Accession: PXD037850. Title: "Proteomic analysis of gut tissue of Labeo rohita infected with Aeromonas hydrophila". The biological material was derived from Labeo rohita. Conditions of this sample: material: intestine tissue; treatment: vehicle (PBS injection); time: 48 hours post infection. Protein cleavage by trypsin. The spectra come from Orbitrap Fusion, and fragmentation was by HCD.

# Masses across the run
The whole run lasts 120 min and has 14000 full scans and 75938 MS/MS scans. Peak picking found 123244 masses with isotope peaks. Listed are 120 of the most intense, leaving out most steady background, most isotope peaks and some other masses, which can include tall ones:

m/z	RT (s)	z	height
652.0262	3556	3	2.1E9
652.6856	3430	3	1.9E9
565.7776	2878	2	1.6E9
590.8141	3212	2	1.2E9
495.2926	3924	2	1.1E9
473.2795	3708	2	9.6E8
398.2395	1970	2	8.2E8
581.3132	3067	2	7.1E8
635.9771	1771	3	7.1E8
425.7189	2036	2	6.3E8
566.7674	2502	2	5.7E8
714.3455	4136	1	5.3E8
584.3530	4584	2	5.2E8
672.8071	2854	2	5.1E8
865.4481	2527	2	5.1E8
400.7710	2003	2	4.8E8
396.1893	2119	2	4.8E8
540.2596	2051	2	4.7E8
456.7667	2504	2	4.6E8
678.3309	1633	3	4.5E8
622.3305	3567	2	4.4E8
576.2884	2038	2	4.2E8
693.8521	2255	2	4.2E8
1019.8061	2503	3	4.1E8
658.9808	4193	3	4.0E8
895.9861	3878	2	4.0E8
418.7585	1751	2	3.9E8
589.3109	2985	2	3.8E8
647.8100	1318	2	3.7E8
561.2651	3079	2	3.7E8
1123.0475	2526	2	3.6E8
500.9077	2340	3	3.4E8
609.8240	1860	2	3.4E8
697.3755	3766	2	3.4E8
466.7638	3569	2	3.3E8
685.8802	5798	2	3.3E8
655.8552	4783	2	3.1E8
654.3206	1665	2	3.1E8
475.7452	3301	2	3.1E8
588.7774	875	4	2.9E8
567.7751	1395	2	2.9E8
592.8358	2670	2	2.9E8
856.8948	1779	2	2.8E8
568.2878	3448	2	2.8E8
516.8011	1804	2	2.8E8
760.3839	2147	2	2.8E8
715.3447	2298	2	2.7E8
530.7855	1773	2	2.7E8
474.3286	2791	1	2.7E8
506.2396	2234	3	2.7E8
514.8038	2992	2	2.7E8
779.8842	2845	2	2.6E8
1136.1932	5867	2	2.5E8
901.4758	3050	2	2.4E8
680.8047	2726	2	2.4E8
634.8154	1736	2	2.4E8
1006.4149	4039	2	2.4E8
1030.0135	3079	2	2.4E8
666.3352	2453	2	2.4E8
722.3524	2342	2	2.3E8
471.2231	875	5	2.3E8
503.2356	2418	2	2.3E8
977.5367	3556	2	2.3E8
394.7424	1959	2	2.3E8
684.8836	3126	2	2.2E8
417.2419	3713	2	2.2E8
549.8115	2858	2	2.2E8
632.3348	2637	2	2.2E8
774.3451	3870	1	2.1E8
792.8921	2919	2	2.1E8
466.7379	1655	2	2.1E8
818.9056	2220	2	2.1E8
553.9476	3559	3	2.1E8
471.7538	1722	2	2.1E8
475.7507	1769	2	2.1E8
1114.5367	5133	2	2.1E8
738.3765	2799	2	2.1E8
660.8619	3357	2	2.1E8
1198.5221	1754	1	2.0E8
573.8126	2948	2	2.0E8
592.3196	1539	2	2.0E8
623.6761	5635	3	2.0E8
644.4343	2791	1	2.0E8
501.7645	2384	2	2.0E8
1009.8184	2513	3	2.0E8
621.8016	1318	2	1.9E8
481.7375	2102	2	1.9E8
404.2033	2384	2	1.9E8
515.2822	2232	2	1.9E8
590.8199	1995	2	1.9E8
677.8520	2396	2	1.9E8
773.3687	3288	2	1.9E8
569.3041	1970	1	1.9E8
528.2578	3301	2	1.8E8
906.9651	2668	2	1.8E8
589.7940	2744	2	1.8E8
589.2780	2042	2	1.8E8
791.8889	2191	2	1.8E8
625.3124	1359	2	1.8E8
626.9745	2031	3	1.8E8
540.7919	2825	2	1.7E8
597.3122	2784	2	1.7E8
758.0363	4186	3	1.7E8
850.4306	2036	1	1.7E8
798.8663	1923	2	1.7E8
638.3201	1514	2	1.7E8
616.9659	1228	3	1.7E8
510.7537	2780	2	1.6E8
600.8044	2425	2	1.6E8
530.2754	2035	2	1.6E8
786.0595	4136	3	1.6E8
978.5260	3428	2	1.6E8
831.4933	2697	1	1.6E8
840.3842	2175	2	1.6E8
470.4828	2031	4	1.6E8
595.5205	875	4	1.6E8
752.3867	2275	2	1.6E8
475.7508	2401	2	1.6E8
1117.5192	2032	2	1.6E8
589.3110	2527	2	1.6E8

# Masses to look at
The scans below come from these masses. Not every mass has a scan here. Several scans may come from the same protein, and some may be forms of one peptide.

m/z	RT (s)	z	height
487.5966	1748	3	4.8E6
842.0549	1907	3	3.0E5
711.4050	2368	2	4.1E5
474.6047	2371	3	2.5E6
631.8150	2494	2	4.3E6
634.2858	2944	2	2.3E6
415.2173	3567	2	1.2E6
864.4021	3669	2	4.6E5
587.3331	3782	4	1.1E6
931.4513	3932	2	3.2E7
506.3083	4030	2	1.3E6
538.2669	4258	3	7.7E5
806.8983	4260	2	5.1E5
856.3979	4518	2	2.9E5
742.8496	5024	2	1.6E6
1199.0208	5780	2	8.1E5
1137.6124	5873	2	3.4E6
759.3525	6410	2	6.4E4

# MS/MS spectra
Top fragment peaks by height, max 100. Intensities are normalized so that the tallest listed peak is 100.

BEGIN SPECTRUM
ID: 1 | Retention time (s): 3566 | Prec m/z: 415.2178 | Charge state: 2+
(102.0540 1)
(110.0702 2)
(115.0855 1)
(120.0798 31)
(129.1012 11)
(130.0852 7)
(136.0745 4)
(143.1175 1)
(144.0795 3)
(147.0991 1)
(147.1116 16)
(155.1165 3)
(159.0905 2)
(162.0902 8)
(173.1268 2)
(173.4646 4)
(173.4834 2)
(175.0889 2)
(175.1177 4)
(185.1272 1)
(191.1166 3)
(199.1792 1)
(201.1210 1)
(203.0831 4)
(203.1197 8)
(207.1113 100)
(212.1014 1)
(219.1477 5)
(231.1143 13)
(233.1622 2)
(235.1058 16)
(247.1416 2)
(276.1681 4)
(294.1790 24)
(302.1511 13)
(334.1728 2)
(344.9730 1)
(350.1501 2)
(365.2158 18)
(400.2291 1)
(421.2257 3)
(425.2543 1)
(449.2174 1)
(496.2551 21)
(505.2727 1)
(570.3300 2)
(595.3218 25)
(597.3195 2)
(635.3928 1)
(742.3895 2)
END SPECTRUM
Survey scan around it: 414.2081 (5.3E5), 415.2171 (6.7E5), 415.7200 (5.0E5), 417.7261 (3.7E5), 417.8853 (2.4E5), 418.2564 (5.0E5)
Candidates, best first:
#1 SFVMAFK (0.99)
Fragment annotation: 120.0798 is F immonium, 129.1012 is y1-H2O, 130.0852 is y1-NH3, 147.1116 is y1, 175.0889 is MA-CO internal, 203.0831 is MA internal, 203.1197 is VM-CO internal, 207.1113 is a2, 219.1477 is FV-CO internal, 231.1143 is VM internal, 235.1058 is b2, 247.1416 is FV internal, 276.1681 is y2-H2O, 294.1790 is y2, 302.1511 is VMA internal, 334.1728 is b3, 350.1501 is MAF internal, 365.2158 is y3, 449.2174 is FVMA internal, 496.2551 is y4, 595.3218 is y5, 742.3895 is y6

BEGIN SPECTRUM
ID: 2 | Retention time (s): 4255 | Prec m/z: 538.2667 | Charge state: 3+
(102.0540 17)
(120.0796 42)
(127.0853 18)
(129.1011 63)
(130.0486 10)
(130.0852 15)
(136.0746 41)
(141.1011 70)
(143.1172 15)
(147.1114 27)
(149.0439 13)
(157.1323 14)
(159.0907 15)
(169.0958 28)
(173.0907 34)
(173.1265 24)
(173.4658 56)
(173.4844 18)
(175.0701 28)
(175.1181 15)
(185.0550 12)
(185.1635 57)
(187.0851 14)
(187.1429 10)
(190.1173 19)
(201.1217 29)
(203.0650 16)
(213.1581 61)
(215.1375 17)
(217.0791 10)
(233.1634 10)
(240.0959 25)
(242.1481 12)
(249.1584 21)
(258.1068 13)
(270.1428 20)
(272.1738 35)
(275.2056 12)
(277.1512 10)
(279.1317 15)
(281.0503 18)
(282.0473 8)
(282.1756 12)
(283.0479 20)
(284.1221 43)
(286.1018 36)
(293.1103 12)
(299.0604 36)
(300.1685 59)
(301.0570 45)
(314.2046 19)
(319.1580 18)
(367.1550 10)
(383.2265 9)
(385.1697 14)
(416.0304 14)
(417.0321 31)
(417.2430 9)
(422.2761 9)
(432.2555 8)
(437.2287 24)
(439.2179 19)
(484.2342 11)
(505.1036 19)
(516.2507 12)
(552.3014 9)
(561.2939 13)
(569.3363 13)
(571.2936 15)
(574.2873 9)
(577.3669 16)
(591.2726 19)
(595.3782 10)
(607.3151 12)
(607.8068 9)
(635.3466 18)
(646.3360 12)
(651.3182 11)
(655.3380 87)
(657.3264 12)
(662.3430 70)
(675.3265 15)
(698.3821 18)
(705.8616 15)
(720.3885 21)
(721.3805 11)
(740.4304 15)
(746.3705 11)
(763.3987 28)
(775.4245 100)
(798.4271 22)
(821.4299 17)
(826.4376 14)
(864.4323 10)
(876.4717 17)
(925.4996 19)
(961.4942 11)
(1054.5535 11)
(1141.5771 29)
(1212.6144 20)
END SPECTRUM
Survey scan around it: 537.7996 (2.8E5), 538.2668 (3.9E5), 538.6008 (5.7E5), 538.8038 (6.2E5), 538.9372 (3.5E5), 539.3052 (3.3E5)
Candidates, best first:
#1 DSTPASEVQEFFKK (0.99)
Fragment annotation: 102.0540 is E immonium, 120.0796 is F immonium, 129.1011 is y1-H2O, 130.0852 is y1-NH3, 147.1114 is y1, 175.0701 is a2, 185.0550 is b2-H2O, 203.0650 is b2, 270.1428 is TPA internal, 275.2056 is y2, 286.1018 is b3-H2O, 385.1697 is PASE internal, 422.2761 is y3, 437.2287 is y11+++, 484.2342 is PASEV internal, 569.3363 is y4, 571.2936 is y9++, 646.3360 is y11-H2O++, 655.3380 is y11++, 698.3821 is y5, 705.8616 is y12++, 826.4376 is y6, 925.4996 is y7, 1054.5535 is y8, 1141.5771 is y9, 1212.6144 is y10

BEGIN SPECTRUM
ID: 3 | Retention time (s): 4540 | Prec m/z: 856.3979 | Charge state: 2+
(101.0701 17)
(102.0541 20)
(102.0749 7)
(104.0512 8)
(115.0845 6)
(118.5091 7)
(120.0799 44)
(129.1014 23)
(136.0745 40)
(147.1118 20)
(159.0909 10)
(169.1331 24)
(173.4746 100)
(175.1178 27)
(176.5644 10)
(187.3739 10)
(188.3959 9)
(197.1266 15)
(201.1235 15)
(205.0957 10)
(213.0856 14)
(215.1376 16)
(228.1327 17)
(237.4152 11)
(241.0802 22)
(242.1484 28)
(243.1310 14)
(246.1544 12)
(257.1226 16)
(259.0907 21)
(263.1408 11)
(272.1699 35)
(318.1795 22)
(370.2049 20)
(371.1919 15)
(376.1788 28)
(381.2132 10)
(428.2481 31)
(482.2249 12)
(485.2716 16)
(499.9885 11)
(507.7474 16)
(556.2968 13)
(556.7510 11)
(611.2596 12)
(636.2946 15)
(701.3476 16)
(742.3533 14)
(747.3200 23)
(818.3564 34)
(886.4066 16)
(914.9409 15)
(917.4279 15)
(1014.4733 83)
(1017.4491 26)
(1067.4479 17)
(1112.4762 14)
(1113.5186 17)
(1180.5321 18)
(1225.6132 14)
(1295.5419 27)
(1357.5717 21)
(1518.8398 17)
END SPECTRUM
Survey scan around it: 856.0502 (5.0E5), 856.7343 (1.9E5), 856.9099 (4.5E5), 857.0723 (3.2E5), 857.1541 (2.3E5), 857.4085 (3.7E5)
Candidates, best first:
#1 FGIVDYMSDQAGPPSK (0.90)
Fragment annotation: 101.0701 is Q immonium, 104.0512 is M immonium, 120.0799 is F immonium, 129.1014 is y1-H2O, 136.0745 is Y immonium, 147.1118 is y1, 205.0957 is b2, 257.1226 is QAG internal, 318.1795 is b3, 428.2481 is y4, 485.2716 is y5, 556.2968 is y6, 886.4066 is y9, 1017.4491 is y10, 1180.5321 is y11, 1295.5419 is y12

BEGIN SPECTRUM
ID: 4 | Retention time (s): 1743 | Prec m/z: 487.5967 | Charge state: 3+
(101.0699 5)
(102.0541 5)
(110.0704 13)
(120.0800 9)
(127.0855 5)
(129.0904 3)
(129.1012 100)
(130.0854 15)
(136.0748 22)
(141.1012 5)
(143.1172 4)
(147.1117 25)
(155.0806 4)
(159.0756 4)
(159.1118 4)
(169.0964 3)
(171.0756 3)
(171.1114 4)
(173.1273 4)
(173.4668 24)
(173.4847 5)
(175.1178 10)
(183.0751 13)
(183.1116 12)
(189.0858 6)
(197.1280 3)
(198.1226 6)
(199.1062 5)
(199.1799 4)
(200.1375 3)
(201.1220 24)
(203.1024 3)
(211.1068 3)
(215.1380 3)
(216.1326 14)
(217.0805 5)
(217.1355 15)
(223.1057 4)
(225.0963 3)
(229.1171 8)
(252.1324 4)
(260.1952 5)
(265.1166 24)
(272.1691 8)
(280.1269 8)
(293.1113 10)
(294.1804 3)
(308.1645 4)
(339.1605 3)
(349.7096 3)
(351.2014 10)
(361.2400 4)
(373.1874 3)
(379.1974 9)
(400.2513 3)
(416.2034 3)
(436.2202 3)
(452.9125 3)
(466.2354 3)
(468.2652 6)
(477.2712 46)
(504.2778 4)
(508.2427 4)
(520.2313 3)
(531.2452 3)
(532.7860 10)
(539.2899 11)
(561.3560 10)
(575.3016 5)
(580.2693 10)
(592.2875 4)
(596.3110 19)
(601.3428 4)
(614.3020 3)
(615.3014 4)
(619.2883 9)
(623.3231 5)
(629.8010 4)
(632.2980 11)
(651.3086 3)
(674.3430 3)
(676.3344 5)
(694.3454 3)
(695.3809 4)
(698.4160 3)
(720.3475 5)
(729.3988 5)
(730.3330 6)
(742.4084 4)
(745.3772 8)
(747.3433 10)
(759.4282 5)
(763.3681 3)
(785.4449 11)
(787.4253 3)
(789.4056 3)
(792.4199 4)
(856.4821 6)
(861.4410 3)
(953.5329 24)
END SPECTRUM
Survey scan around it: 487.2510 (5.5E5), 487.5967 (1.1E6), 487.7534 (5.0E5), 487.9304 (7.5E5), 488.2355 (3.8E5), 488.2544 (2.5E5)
Candidates, best first:
#1 SKYEPASHSLTLK (0.99)
Fragment annotation: 102.0541 is E immonium, 110.0704 is H immonium, 129.1012 is y1-H2O, 130.0854 is y1-NH3, 136.0748 is Y immonium, 147.1117 is y1, 198.1226 is b2-H2O, 199.1062 is b2-NH3, 216.1326 is b2, 260.1952 is y2, 349.7096 is y6++, 351.2014 is a3, 361.2400 is y3, 379.1974 is b3, 468.2652 is y9-H2O++, 477.2712 is y9++, 508.2427 is b4, 532.7860 is y10-H2O++, 561.3560 is y5, 592.2875 is b11-H2O++, 623.3231 is y11++, 698.4160 is y6, 785.4449 is y7, 856.4821 is y8, 953.5329 is y9

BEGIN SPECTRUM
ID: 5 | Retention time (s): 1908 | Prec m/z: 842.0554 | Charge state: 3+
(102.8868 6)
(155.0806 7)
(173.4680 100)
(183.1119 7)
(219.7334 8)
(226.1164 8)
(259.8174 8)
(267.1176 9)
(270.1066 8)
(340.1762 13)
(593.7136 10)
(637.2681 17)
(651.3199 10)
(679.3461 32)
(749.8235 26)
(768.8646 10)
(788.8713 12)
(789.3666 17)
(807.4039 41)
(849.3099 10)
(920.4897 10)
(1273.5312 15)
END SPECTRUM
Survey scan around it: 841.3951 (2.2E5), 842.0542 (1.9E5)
Candidates, best first: not identified

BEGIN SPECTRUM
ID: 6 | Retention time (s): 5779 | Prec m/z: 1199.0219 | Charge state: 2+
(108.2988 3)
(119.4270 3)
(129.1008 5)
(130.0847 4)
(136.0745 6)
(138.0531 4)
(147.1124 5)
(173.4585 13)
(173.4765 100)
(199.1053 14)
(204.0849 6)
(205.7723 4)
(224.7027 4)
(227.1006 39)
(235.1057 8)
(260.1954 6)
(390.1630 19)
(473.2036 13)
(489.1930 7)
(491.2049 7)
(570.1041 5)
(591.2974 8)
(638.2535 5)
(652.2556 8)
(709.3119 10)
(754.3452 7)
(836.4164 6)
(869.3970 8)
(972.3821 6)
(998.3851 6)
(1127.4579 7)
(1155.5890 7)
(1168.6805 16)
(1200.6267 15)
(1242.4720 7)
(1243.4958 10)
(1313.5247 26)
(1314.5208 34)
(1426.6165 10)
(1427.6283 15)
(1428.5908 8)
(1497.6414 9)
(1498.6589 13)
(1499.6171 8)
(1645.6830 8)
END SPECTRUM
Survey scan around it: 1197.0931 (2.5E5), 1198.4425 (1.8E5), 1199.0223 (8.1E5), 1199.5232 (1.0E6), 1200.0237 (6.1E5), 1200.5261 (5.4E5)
Candidates, best first:
#1 DFPEYTFAIADEEDYSDELK (0.99)
Fragment annotation: 129.1008 is y1-H2O, 130.0847 is y1-NH3, 136.0745 is Y immonium, 147.1124 is y1, 235.1057 is a2, 260.1954 is y2, 390.1630 is PEY internal, 489.1930 is b4, 591.2974 is y5, 652.2556 is b5, 709.3119 is PEYTFA internal, 754.3452 is y6, 869.3970 is y7, 1127.4579 is y9, 1242.4720 is y10, 1313.5247 is y11, 1314.5208 is y11 isotope, 1426.6165 is y12, 1427.6283 is y12 isotope, 1497.6414 is y13

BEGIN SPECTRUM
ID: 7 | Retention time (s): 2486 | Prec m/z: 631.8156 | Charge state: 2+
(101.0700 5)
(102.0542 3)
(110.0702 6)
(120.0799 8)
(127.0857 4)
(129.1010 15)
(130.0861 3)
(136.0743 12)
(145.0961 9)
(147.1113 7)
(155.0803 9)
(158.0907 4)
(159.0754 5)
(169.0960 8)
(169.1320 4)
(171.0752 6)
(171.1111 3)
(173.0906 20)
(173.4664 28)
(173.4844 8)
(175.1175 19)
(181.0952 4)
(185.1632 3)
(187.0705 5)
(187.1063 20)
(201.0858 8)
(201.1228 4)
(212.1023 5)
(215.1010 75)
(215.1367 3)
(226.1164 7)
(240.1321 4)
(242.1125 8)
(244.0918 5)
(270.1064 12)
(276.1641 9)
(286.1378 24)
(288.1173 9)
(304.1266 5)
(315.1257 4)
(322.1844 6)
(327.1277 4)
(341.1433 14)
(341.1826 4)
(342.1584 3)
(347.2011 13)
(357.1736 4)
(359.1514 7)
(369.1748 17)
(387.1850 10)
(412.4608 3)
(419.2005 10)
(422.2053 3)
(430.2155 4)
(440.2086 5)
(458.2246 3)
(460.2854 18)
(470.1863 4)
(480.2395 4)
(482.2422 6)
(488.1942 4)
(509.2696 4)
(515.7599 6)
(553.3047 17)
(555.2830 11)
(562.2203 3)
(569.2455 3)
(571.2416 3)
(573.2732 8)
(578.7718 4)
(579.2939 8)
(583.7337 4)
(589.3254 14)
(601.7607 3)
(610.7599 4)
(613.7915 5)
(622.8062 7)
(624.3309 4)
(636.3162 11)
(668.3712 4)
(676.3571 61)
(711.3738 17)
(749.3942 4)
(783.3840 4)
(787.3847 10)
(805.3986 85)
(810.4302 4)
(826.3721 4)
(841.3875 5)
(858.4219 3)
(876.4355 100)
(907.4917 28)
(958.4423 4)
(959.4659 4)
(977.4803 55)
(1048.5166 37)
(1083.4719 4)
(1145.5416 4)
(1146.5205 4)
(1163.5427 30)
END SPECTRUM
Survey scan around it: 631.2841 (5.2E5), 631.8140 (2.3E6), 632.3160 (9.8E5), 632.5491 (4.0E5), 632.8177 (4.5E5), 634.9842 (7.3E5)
Candidates, best first:
#1 VDATAESELATR (0.99)
Fragment annotation: 102.0542 is E immonium, 145.0961 is AT-CO internal, 155.0803 is AT-H2O internal, 158.0907 is y1-NH3, 159.0754 is DA-CO internal, 173.0906 is AT internal, 175.1175 is y1, 187.0705 is DA internal, 187.1063 is a2, 201.0858 is AE internal, 215.1010 is b2, 270.1064 is DAT-H2O internal, 276.1641 is y2, 286.1378 is b3, 288.1173 is DAT internal, 347.2011 is y3, 359.1514 is DATA internal, 369.1748 is b4-H2O, 387.1850 is b4, 440.2086 is b5-H2O, 458.2246 is b5, 460.2854 is y4, 480.2395 is y9-H2O++, 515.7599 is y10-H2O++, 573.2732 is y11-H2O++, 589.3254 is y5, 622.8062 is p-H2O++, 676.3571 is y6, 787.3847 is y7-H2O, 805.3986 is y7, 858.4219 is y8-H2O, 876.4355 is y8, 959.4659 is y9-H2O, 977.4803 is y9, 1048.5166 is y10, 1145.5416 is y11-H2O, 1146.5205 is y11-NH3, 1163.5427 is y11

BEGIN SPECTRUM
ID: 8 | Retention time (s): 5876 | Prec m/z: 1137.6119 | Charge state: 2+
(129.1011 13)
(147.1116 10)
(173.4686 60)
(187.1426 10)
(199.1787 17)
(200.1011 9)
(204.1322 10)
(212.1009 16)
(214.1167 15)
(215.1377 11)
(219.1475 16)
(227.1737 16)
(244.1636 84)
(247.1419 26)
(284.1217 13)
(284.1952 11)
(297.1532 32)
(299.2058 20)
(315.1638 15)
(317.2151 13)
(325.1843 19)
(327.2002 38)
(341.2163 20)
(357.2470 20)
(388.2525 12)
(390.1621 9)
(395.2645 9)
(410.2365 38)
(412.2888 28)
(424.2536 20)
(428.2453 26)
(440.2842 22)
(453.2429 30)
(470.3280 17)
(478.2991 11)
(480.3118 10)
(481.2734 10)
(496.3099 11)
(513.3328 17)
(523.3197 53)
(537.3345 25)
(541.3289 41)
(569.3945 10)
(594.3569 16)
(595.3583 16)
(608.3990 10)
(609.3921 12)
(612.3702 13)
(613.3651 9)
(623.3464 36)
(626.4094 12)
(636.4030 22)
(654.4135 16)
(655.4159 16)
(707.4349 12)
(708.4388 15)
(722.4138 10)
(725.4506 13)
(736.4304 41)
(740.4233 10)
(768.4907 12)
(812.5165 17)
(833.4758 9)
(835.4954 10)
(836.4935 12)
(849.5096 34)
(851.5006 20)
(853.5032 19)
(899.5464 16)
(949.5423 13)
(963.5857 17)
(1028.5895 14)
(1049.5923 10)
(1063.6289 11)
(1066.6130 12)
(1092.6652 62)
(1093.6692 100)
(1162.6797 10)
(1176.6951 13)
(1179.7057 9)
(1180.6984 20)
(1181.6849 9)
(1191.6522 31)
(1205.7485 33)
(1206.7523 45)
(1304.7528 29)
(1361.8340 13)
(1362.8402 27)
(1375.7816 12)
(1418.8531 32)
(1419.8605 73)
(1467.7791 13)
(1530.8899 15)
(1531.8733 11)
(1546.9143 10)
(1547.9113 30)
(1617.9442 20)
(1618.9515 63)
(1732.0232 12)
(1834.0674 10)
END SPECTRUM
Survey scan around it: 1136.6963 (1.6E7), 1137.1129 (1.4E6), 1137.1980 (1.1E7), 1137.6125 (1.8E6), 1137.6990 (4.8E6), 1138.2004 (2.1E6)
Candidates, best first:
#1 VFIGPEYYLYESPTILALGK isolated at M+1 (0.90)
Fragment annotation: 129.1011 is y1-H2O, 147.1116 is y1, 204.1322 is y2, 219.1475 is a2, 247.1419 is b2, 299.2058 is y3-H2O, 317.2151 is y3, 388.2525 is y4, 812.5165 is y8, 899.5464 is y9, 1028.5895 is y10, 1191.6522 is y11

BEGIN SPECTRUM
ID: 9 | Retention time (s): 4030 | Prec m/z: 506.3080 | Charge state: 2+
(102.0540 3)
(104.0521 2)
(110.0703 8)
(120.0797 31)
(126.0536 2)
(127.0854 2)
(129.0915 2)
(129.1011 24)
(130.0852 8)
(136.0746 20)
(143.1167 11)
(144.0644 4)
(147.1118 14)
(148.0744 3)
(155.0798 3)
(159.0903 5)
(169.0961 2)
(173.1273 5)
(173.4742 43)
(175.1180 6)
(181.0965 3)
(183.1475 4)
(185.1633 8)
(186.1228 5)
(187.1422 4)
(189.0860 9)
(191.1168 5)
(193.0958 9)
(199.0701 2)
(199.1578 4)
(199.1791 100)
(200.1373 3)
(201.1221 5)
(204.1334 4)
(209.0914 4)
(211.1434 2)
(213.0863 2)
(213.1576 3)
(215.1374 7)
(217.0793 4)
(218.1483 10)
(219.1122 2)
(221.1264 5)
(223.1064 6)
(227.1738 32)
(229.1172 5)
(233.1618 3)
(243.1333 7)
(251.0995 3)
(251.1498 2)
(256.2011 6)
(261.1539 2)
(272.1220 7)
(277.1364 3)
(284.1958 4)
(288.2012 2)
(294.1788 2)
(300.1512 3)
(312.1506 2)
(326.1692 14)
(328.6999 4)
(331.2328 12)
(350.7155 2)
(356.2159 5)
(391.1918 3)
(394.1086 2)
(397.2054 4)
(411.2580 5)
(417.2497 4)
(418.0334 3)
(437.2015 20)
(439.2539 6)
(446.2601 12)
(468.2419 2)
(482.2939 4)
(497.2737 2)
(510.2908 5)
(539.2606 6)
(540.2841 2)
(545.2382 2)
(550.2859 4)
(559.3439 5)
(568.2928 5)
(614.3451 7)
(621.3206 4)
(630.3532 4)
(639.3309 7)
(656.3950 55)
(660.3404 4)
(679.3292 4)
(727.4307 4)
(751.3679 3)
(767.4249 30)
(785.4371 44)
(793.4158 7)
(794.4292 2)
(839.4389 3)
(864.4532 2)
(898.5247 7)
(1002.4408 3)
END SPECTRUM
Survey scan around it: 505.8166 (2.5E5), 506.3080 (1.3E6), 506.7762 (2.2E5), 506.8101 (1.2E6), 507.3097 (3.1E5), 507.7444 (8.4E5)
Candidates, best first:
#1 LIEPLDLAK (0.99)
Fragment annotation: 102.0540 is E immonium, 129.1011 is y1-H2O, 130.0852 is y1-NH3, 147.1118 is y1, 183.1475 is PL-CO internal, 199.1791 is a2, 200.1373 is y2-H2O, 201.1221 is y2-NH3, 211.1434 is PL internal, 215.1374 is IE-CO internal, 218.1483 is y2, 227.1738 is b2, 229.1172 is LD internal, 243.1333 is IE internal, 326.1692 is PLD internal, 328.6999 is y6++, 331.2328 is y3, 356.2159 is b3, 439.2539 is PLDL internal, 446.2601 is y4, 510.2908 is PLDLA internal, 559.3439 is y5, 656.3950 is y6, 767.4249 is y7-H2O, 785.4371 is y7, 898.5247 is y8

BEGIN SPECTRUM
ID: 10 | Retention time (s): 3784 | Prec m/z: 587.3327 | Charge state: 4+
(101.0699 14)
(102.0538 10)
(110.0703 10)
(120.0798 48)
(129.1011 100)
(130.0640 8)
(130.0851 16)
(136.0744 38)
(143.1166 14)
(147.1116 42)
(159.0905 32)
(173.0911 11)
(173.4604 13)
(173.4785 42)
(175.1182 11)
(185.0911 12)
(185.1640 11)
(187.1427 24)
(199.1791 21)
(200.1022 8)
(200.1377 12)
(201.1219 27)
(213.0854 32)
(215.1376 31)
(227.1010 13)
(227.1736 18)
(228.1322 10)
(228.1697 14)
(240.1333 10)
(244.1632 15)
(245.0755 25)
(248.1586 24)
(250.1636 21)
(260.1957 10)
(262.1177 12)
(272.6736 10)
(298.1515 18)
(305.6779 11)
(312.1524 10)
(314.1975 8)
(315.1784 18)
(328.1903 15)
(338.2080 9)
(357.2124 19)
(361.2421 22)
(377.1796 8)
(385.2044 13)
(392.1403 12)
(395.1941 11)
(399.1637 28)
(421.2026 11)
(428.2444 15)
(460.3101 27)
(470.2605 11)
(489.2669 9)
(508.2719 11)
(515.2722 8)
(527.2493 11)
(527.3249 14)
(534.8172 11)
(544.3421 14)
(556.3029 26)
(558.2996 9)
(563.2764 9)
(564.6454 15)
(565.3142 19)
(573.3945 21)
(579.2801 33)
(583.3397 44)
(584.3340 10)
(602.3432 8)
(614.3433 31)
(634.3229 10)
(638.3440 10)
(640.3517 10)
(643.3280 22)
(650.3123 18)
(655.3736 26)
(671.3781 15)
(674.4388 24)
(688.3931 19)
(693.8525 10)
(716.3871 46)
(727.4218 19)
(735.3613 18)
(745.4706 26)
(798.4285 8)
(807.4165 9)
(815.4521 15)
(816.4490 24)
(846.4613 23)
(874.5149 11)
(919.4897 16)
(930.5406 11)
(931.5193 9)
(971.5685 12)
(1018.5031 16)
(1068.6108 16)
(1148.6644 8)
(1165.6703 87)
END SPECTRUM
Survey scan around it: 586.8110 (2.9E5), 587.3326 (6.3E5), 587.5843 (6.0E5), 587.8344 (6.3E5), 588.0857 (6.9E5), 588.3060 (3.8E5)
Candidates, best first:
#1 VKEVAQPDWKPPPEATLVLTK (0.99)
Fragment annotation: 101.0699 is Q immonium, 102.0538 is E immonium, 129.1011 is y1-H2O, 130.0851 is y1-NH3, 147.1116 is y1, 159.0905 is W immonium, 228.1697 is b2, 248.1586 is y2, 328.1903 is b6++, 357.2124 is b3, 361.2421 is y3, 399.1637 is PDW internal, 421.2026 is PPPE internal, 428.2444 is KEVA internal, 460.3101 is y4, 527.3249 is b5, 534.8172 is y10++, 558.2996 is b15+++, 564.6454 is y15+++, 573.3945 is y5, 583.3397 is y11++, 638.3440 is b6-NH3, 655.3736 is b6, 674.4388 is y6, 745.4706 is y7, 846.4613 is y15++, 874.5149 is y8, 971.5685 is y9, 1068.6108 is y10, 1148.6644 is y11-NH3, 1165.6703 is y11

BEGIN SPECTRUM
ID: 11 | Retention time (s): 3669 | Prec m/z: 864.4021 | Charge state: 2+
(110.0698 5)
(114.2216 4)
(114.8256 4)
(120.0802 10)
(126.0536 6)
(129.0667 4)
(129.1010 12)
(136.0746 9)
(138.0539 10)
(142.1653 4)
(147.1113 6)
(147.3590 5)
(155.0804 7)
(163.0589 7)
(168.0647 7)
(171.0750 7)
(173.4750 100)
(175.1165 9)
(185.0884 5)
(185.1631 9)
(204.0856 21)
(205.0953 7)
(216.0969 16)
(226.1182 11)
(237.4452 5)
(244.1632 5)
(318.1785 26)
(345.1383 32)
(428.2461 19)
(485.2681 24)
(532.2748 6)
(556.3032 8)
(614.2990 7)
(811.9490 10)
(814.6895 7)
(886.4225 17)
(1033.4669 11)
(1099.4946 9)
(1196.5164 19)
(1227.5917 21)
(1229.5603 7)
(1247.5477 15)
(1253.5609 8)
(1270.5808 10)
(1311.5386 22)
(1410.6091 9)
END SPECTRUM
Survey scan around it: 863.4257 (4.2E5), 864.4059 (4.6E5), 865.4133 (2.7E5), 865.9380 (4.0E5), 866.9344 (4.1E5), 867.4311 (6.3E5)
Relative to scan 3, the neutral mass is about 16.01 Da heavier. Recurring here: that scan's b2, b3, y1, y4, y5, y6 and y9. Moved by the same mass: scan 3's y11 to 1196.5164, y12 to 1311.5386.
Candidates, best first:
#1 FGIVDYM(ox)SDQAGPPSK (0.99)
Fragment annotation: 120.0802 is F immonium, 129.1010 is y1-H2O, 136.0746 is Y immonium, 147.1113 is y1, 205.0953 is b2, 226.1182 is AGP internal, 318.1785 is b3, 428.2461 is y4, 485.2681 is y5, 532.2748 is b5, 556.3032 is y6, 886.4225 is y9, 1196.5164 is y11, 1247.5477 is y12-CH4SO, 1311.5386 is y12, 1410.6091 is y13

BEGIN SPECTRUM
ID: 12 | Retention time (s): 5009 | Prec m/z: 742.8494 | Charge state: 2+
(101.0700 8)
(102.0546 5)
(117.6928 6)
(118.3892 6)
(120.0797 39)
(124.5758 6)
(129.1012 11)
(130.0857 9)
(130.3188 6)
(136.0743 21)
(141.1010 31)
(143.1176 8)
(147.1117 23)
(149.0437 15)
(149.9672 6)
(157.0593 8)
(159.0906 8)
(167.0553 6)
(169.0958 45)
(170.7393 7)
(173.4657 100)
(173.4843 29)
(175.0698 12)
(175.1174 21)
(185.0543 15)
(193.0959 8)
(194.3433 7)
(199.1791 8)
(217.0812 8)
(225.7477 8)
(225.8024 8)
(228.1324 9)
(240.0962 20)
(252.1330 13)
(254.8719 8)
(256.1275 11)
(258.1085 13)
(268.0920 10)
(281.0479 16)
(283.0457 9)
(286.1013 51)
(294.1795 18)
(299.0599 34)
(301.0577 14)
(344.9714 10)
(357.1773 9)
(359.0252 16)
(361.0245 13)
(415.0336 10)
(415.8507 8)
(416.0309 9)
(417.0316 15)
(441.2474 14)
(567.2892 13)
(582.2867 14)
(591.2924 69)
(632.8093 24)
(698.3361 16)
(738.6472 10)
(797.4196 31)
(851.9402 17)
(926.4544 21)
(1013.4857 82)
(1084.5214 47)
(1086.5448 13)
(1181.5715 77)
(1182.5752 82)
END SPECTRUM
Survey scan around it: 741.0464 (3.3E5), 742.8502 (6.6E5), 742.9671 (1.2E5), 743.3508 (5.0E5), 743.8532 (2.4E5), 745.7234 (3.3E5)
Relative to scan 2, this peptide measures about 128.09 Da lighter. Recurring here: scan 2's y1. Shifted by that mass: that scan's y3 to 294.1795 (y2 here), y4 to 441.2474 (y3 here), y6 to 698.3361 (y5 here), y7 to 797.4196 (y6 here), y8 to 926.4544 (y7 here).
Candidates, best first:
#1 DSTPASEVQEFFK (0.99)
Fragment annotation: 101.0700 is Q immonium, 102.0546 is E immonium, 120.0797 is F immonium, 129.1012 is y1-H2O, 130.0857 is y1-NH3, 141.1010 is PA-CO internal, 147.1117 is y1, 169.0958 is PA internal, 175.0698 is a2, 185.0543 is b2-H2O, 217.0812 is SE internal, 228.1324 is VQ internal, 240.0962 is QE-H2O internal, 256.1275 is PAS internal, 258.1085 is QE internal, 286.1013 is b3-H2O, 294.1795 is y2, 441.2474 is y3, 582.2867 is y10-H2O++, 591.2924 is y10++, 632.8093 is y11-H2O++, 698.3361 is y5, 797.4196 is y6, 926.4544 is y7, 1013.4857 is y8, 1084.5214 is y9, 1181.5715 is y10, 1182.5752 is y10 isotope

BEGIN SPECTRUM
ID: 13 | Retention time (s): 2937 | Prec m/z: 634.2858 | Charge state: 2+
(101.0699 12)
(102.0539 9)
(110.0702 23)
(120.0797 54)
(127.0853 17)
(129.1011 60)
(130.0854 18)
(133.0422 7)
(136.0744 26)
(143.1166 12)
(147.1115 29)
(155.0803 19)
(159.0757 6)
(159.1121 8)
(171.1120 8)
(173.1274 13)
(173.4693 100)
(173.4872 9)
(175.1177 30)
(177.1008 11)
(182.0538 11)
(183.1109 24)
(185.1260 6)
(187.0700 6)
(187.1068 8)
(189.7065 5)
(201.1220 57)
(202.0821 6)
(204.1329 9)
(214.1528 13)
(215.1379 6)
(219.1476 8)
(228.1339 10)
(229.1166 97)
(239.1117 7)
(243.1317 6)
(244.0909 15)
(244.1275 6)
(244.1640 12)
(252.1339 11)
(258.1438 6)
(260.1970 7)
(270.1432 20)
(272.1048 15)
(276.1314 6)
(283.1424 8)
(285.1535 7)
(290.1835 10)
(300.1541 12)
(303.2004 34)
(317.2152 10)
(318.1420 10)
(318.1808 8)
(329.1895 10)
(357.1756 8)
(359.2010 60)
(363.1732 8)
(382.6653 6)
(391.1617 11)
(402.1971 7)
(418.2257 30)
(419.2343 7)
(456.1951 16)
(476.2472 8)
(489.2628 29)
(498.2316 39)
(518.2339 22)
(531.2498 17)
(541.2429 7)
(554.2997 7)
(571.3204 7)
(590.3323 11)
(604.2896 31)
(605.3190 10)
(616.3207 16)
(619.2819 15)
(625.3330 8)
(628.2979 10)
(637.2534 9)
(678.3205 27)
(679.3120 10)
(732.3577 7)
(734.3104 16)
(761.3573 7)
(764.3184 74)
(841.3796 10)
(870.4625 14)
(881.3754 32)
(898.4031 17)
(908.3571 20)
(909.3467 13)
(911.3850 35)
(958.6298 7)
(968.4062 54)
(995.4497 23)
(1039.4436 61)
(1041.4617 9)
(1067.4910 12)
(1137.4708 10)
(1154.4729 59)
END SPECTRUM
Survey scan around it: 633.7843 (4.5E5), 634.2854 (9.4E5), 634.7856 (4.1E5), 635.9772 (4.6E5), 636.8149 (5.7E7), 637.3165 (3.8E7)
Candidates, best first:
#1 IDAGFC(cam)DAN(deam)GVK (0.99)
Fragment annotation: 120.0797 is F immonium, 129.1011 is y1-H2O, 130.0854 is y1-NH3, 133.0422 is C(cam) immonium, 147.1115 is y1, 201.1220 is a2, 229.1166 is b2, 244.0909 is DAG internal, 276.1314 is AGF internal, 300.1541 is b3, 303.2004 is y3, 357.1756 is b4, 382.6653 is y7++, 418.2257 is y4, 456.1951 is y8++, 489.2628 is y5, 604.2896 is y6, 764.3184 is y7, 911.3850 is y8, 968.4062 is y9, 1039.4436 is y10, 1154.4729 is y11

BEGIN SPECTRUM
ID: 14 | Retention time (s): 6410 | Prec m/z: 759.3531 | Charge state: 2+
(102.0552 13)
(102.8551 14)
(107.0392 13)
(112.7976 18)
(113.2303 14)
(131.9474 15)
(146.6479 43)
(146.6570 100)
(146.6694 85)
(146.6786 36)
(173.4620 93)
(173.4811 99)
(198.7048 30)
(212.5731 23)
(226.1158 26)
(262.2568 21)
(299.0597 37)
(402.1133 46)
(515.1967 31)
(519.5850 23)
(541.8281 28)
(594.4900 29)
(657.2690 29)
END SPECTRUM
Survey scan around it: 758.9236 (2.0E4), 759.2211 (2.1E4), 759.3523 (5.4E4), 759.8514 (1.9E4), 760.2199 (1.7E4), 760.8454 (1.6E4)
Candidates, best first: none found

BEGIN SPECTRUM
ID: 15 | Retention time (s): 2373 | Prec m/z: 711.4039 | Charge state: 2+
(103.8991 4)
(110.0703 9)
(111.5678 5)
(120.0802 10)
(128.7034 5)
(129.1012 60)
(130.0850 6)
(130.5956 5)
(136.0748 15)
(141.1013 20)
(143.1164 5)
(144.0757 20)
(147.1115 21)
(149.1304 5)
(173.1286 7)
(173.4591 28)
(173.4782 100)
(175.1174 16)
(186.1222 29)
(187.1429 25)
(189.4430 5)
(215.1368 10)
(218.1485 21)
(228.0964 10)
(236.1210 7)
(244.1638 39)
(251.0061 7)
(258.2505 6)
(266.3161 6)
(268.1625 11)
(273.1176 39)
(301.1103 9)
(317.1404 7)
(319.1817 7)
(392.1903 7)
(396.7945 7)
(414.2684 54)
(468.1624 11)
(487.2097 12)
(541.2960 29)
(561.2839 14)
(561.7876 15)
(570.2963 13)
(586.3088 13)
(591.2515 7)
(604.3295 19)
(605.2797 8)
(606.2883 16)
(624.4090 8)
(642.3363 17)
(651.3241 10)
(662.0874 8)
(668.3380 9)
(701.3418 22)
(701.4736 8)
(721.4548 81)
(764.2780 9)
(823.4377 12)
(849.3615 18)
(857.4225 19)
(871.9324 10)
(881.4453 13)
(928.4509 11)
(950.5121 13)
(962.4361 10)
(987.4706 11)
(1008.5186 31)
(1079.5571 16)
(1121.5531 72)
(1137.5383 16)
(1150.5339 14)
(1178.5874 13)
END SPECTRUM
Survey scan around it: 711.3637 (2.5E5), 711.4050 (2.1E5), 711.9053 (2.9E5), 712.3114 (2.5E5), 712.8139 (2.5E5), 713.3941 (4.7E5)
Candidates, best first:
#1 TLKENDPPIPVAK (0.99)
Fragment annotation: 129.1012 is y1-H2O, 130.0850 is y1-NH3, 147.1115 is y1, 187.1429 is a2, 215.1368 is b2, 218.1485 is y2, 268.1625 is PVA internal, 414.2684 is y4, 487.2097 is KEND internal, 586.3088 is b5, 604.3295 is y11++, 624.4090 is y6, 701.3418 is b6, 721.4548 is y7, 950.5121 is y9, 1008.5186 is b9, 1079.5571 is y10

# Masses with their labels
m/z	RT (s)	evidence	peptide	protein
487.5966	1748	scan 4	SKYEPASHSLTLK	Protein disulfide-isomerase (A0A498LFD6)
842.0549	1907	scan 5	unknown	-
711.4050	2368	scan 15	TLKENDPPIPVAK	Protein disulfide-isomerase (A0A498LFD6)
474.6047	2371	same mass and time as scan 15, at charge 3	TLKENDPPIPVAK	Protein disulfide-isomerase (A0A498LFD6)
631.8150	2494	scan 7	VDATAESELATR	Protein disulfide-isomerase (A0A498LFD6)
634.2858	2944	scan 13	IDAGFC(cam)DAN(deam)GVK	E3 ubiquitin-ligase TRIM32 (A0A498NQ88)
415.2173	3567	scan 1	SFVMAFK	Protein disulfide-isomerase (A0A498LFD6)
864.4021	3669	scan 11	FGIVDYM(ox)SDQAGPPSK	Protein disulfide-isomerase (A0A498LFD6)
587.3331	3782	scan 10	VKEVAQPDWKPPPEATLVLTK	Protein disulfide-isomerase (A0A498LFD6)
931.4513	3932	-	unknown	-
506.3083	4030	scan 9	LIEPLDLAK	Gamma-soluble NSF attachment protein (A0ABQ8LHA0)
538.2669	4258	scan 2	DSTPASEVQEFFKK	Protein disulfide-isomerase (A0A498LFD6)
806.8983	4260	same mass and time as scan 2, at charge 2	DSTPASEVQEFFKK	Protein disulfide-isomerase (A0A498LFD6)
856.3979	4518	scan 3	FGIVDYMSDQAGPPSK	Protein disulfide-isomerase (A0A498LFD6)
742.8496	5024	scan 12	DSTPASEVQEFFK	Protein disulfide-isomerase (A0A498LFD6)
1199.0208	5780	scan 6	DFPEYTFAIADEEDYSDELK	Protein disulfide-isomerase (A0A498LFD6)
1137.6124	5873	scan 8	VFIGPEYYLYESPTILALGK isolated at M+1	E3 ubiquitin-ligase TRIM32 (A0A498NQ88)
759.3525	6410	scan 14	unknown	-

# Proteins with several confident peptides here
- Scans 1, 2, 3, 4, 6, 7, 10, 11, 12 and 15: 9 peptides of Protein disulfide-isomerase (ROHU_013100, A0A498LFD6). These scans cover residues 2216-2228, 2273-2293, 2344-2355, 2382-2397, 2474-2500, 2553-2572 and 2609-2615 of its 2754 residues.
- Scans 8 and 13: 2 peptides of E3 ubiquitin-ligase TRIM32 (ROHU_015337, A0A498NQ88). These scans cover residues 959-990 of its 1007 residues.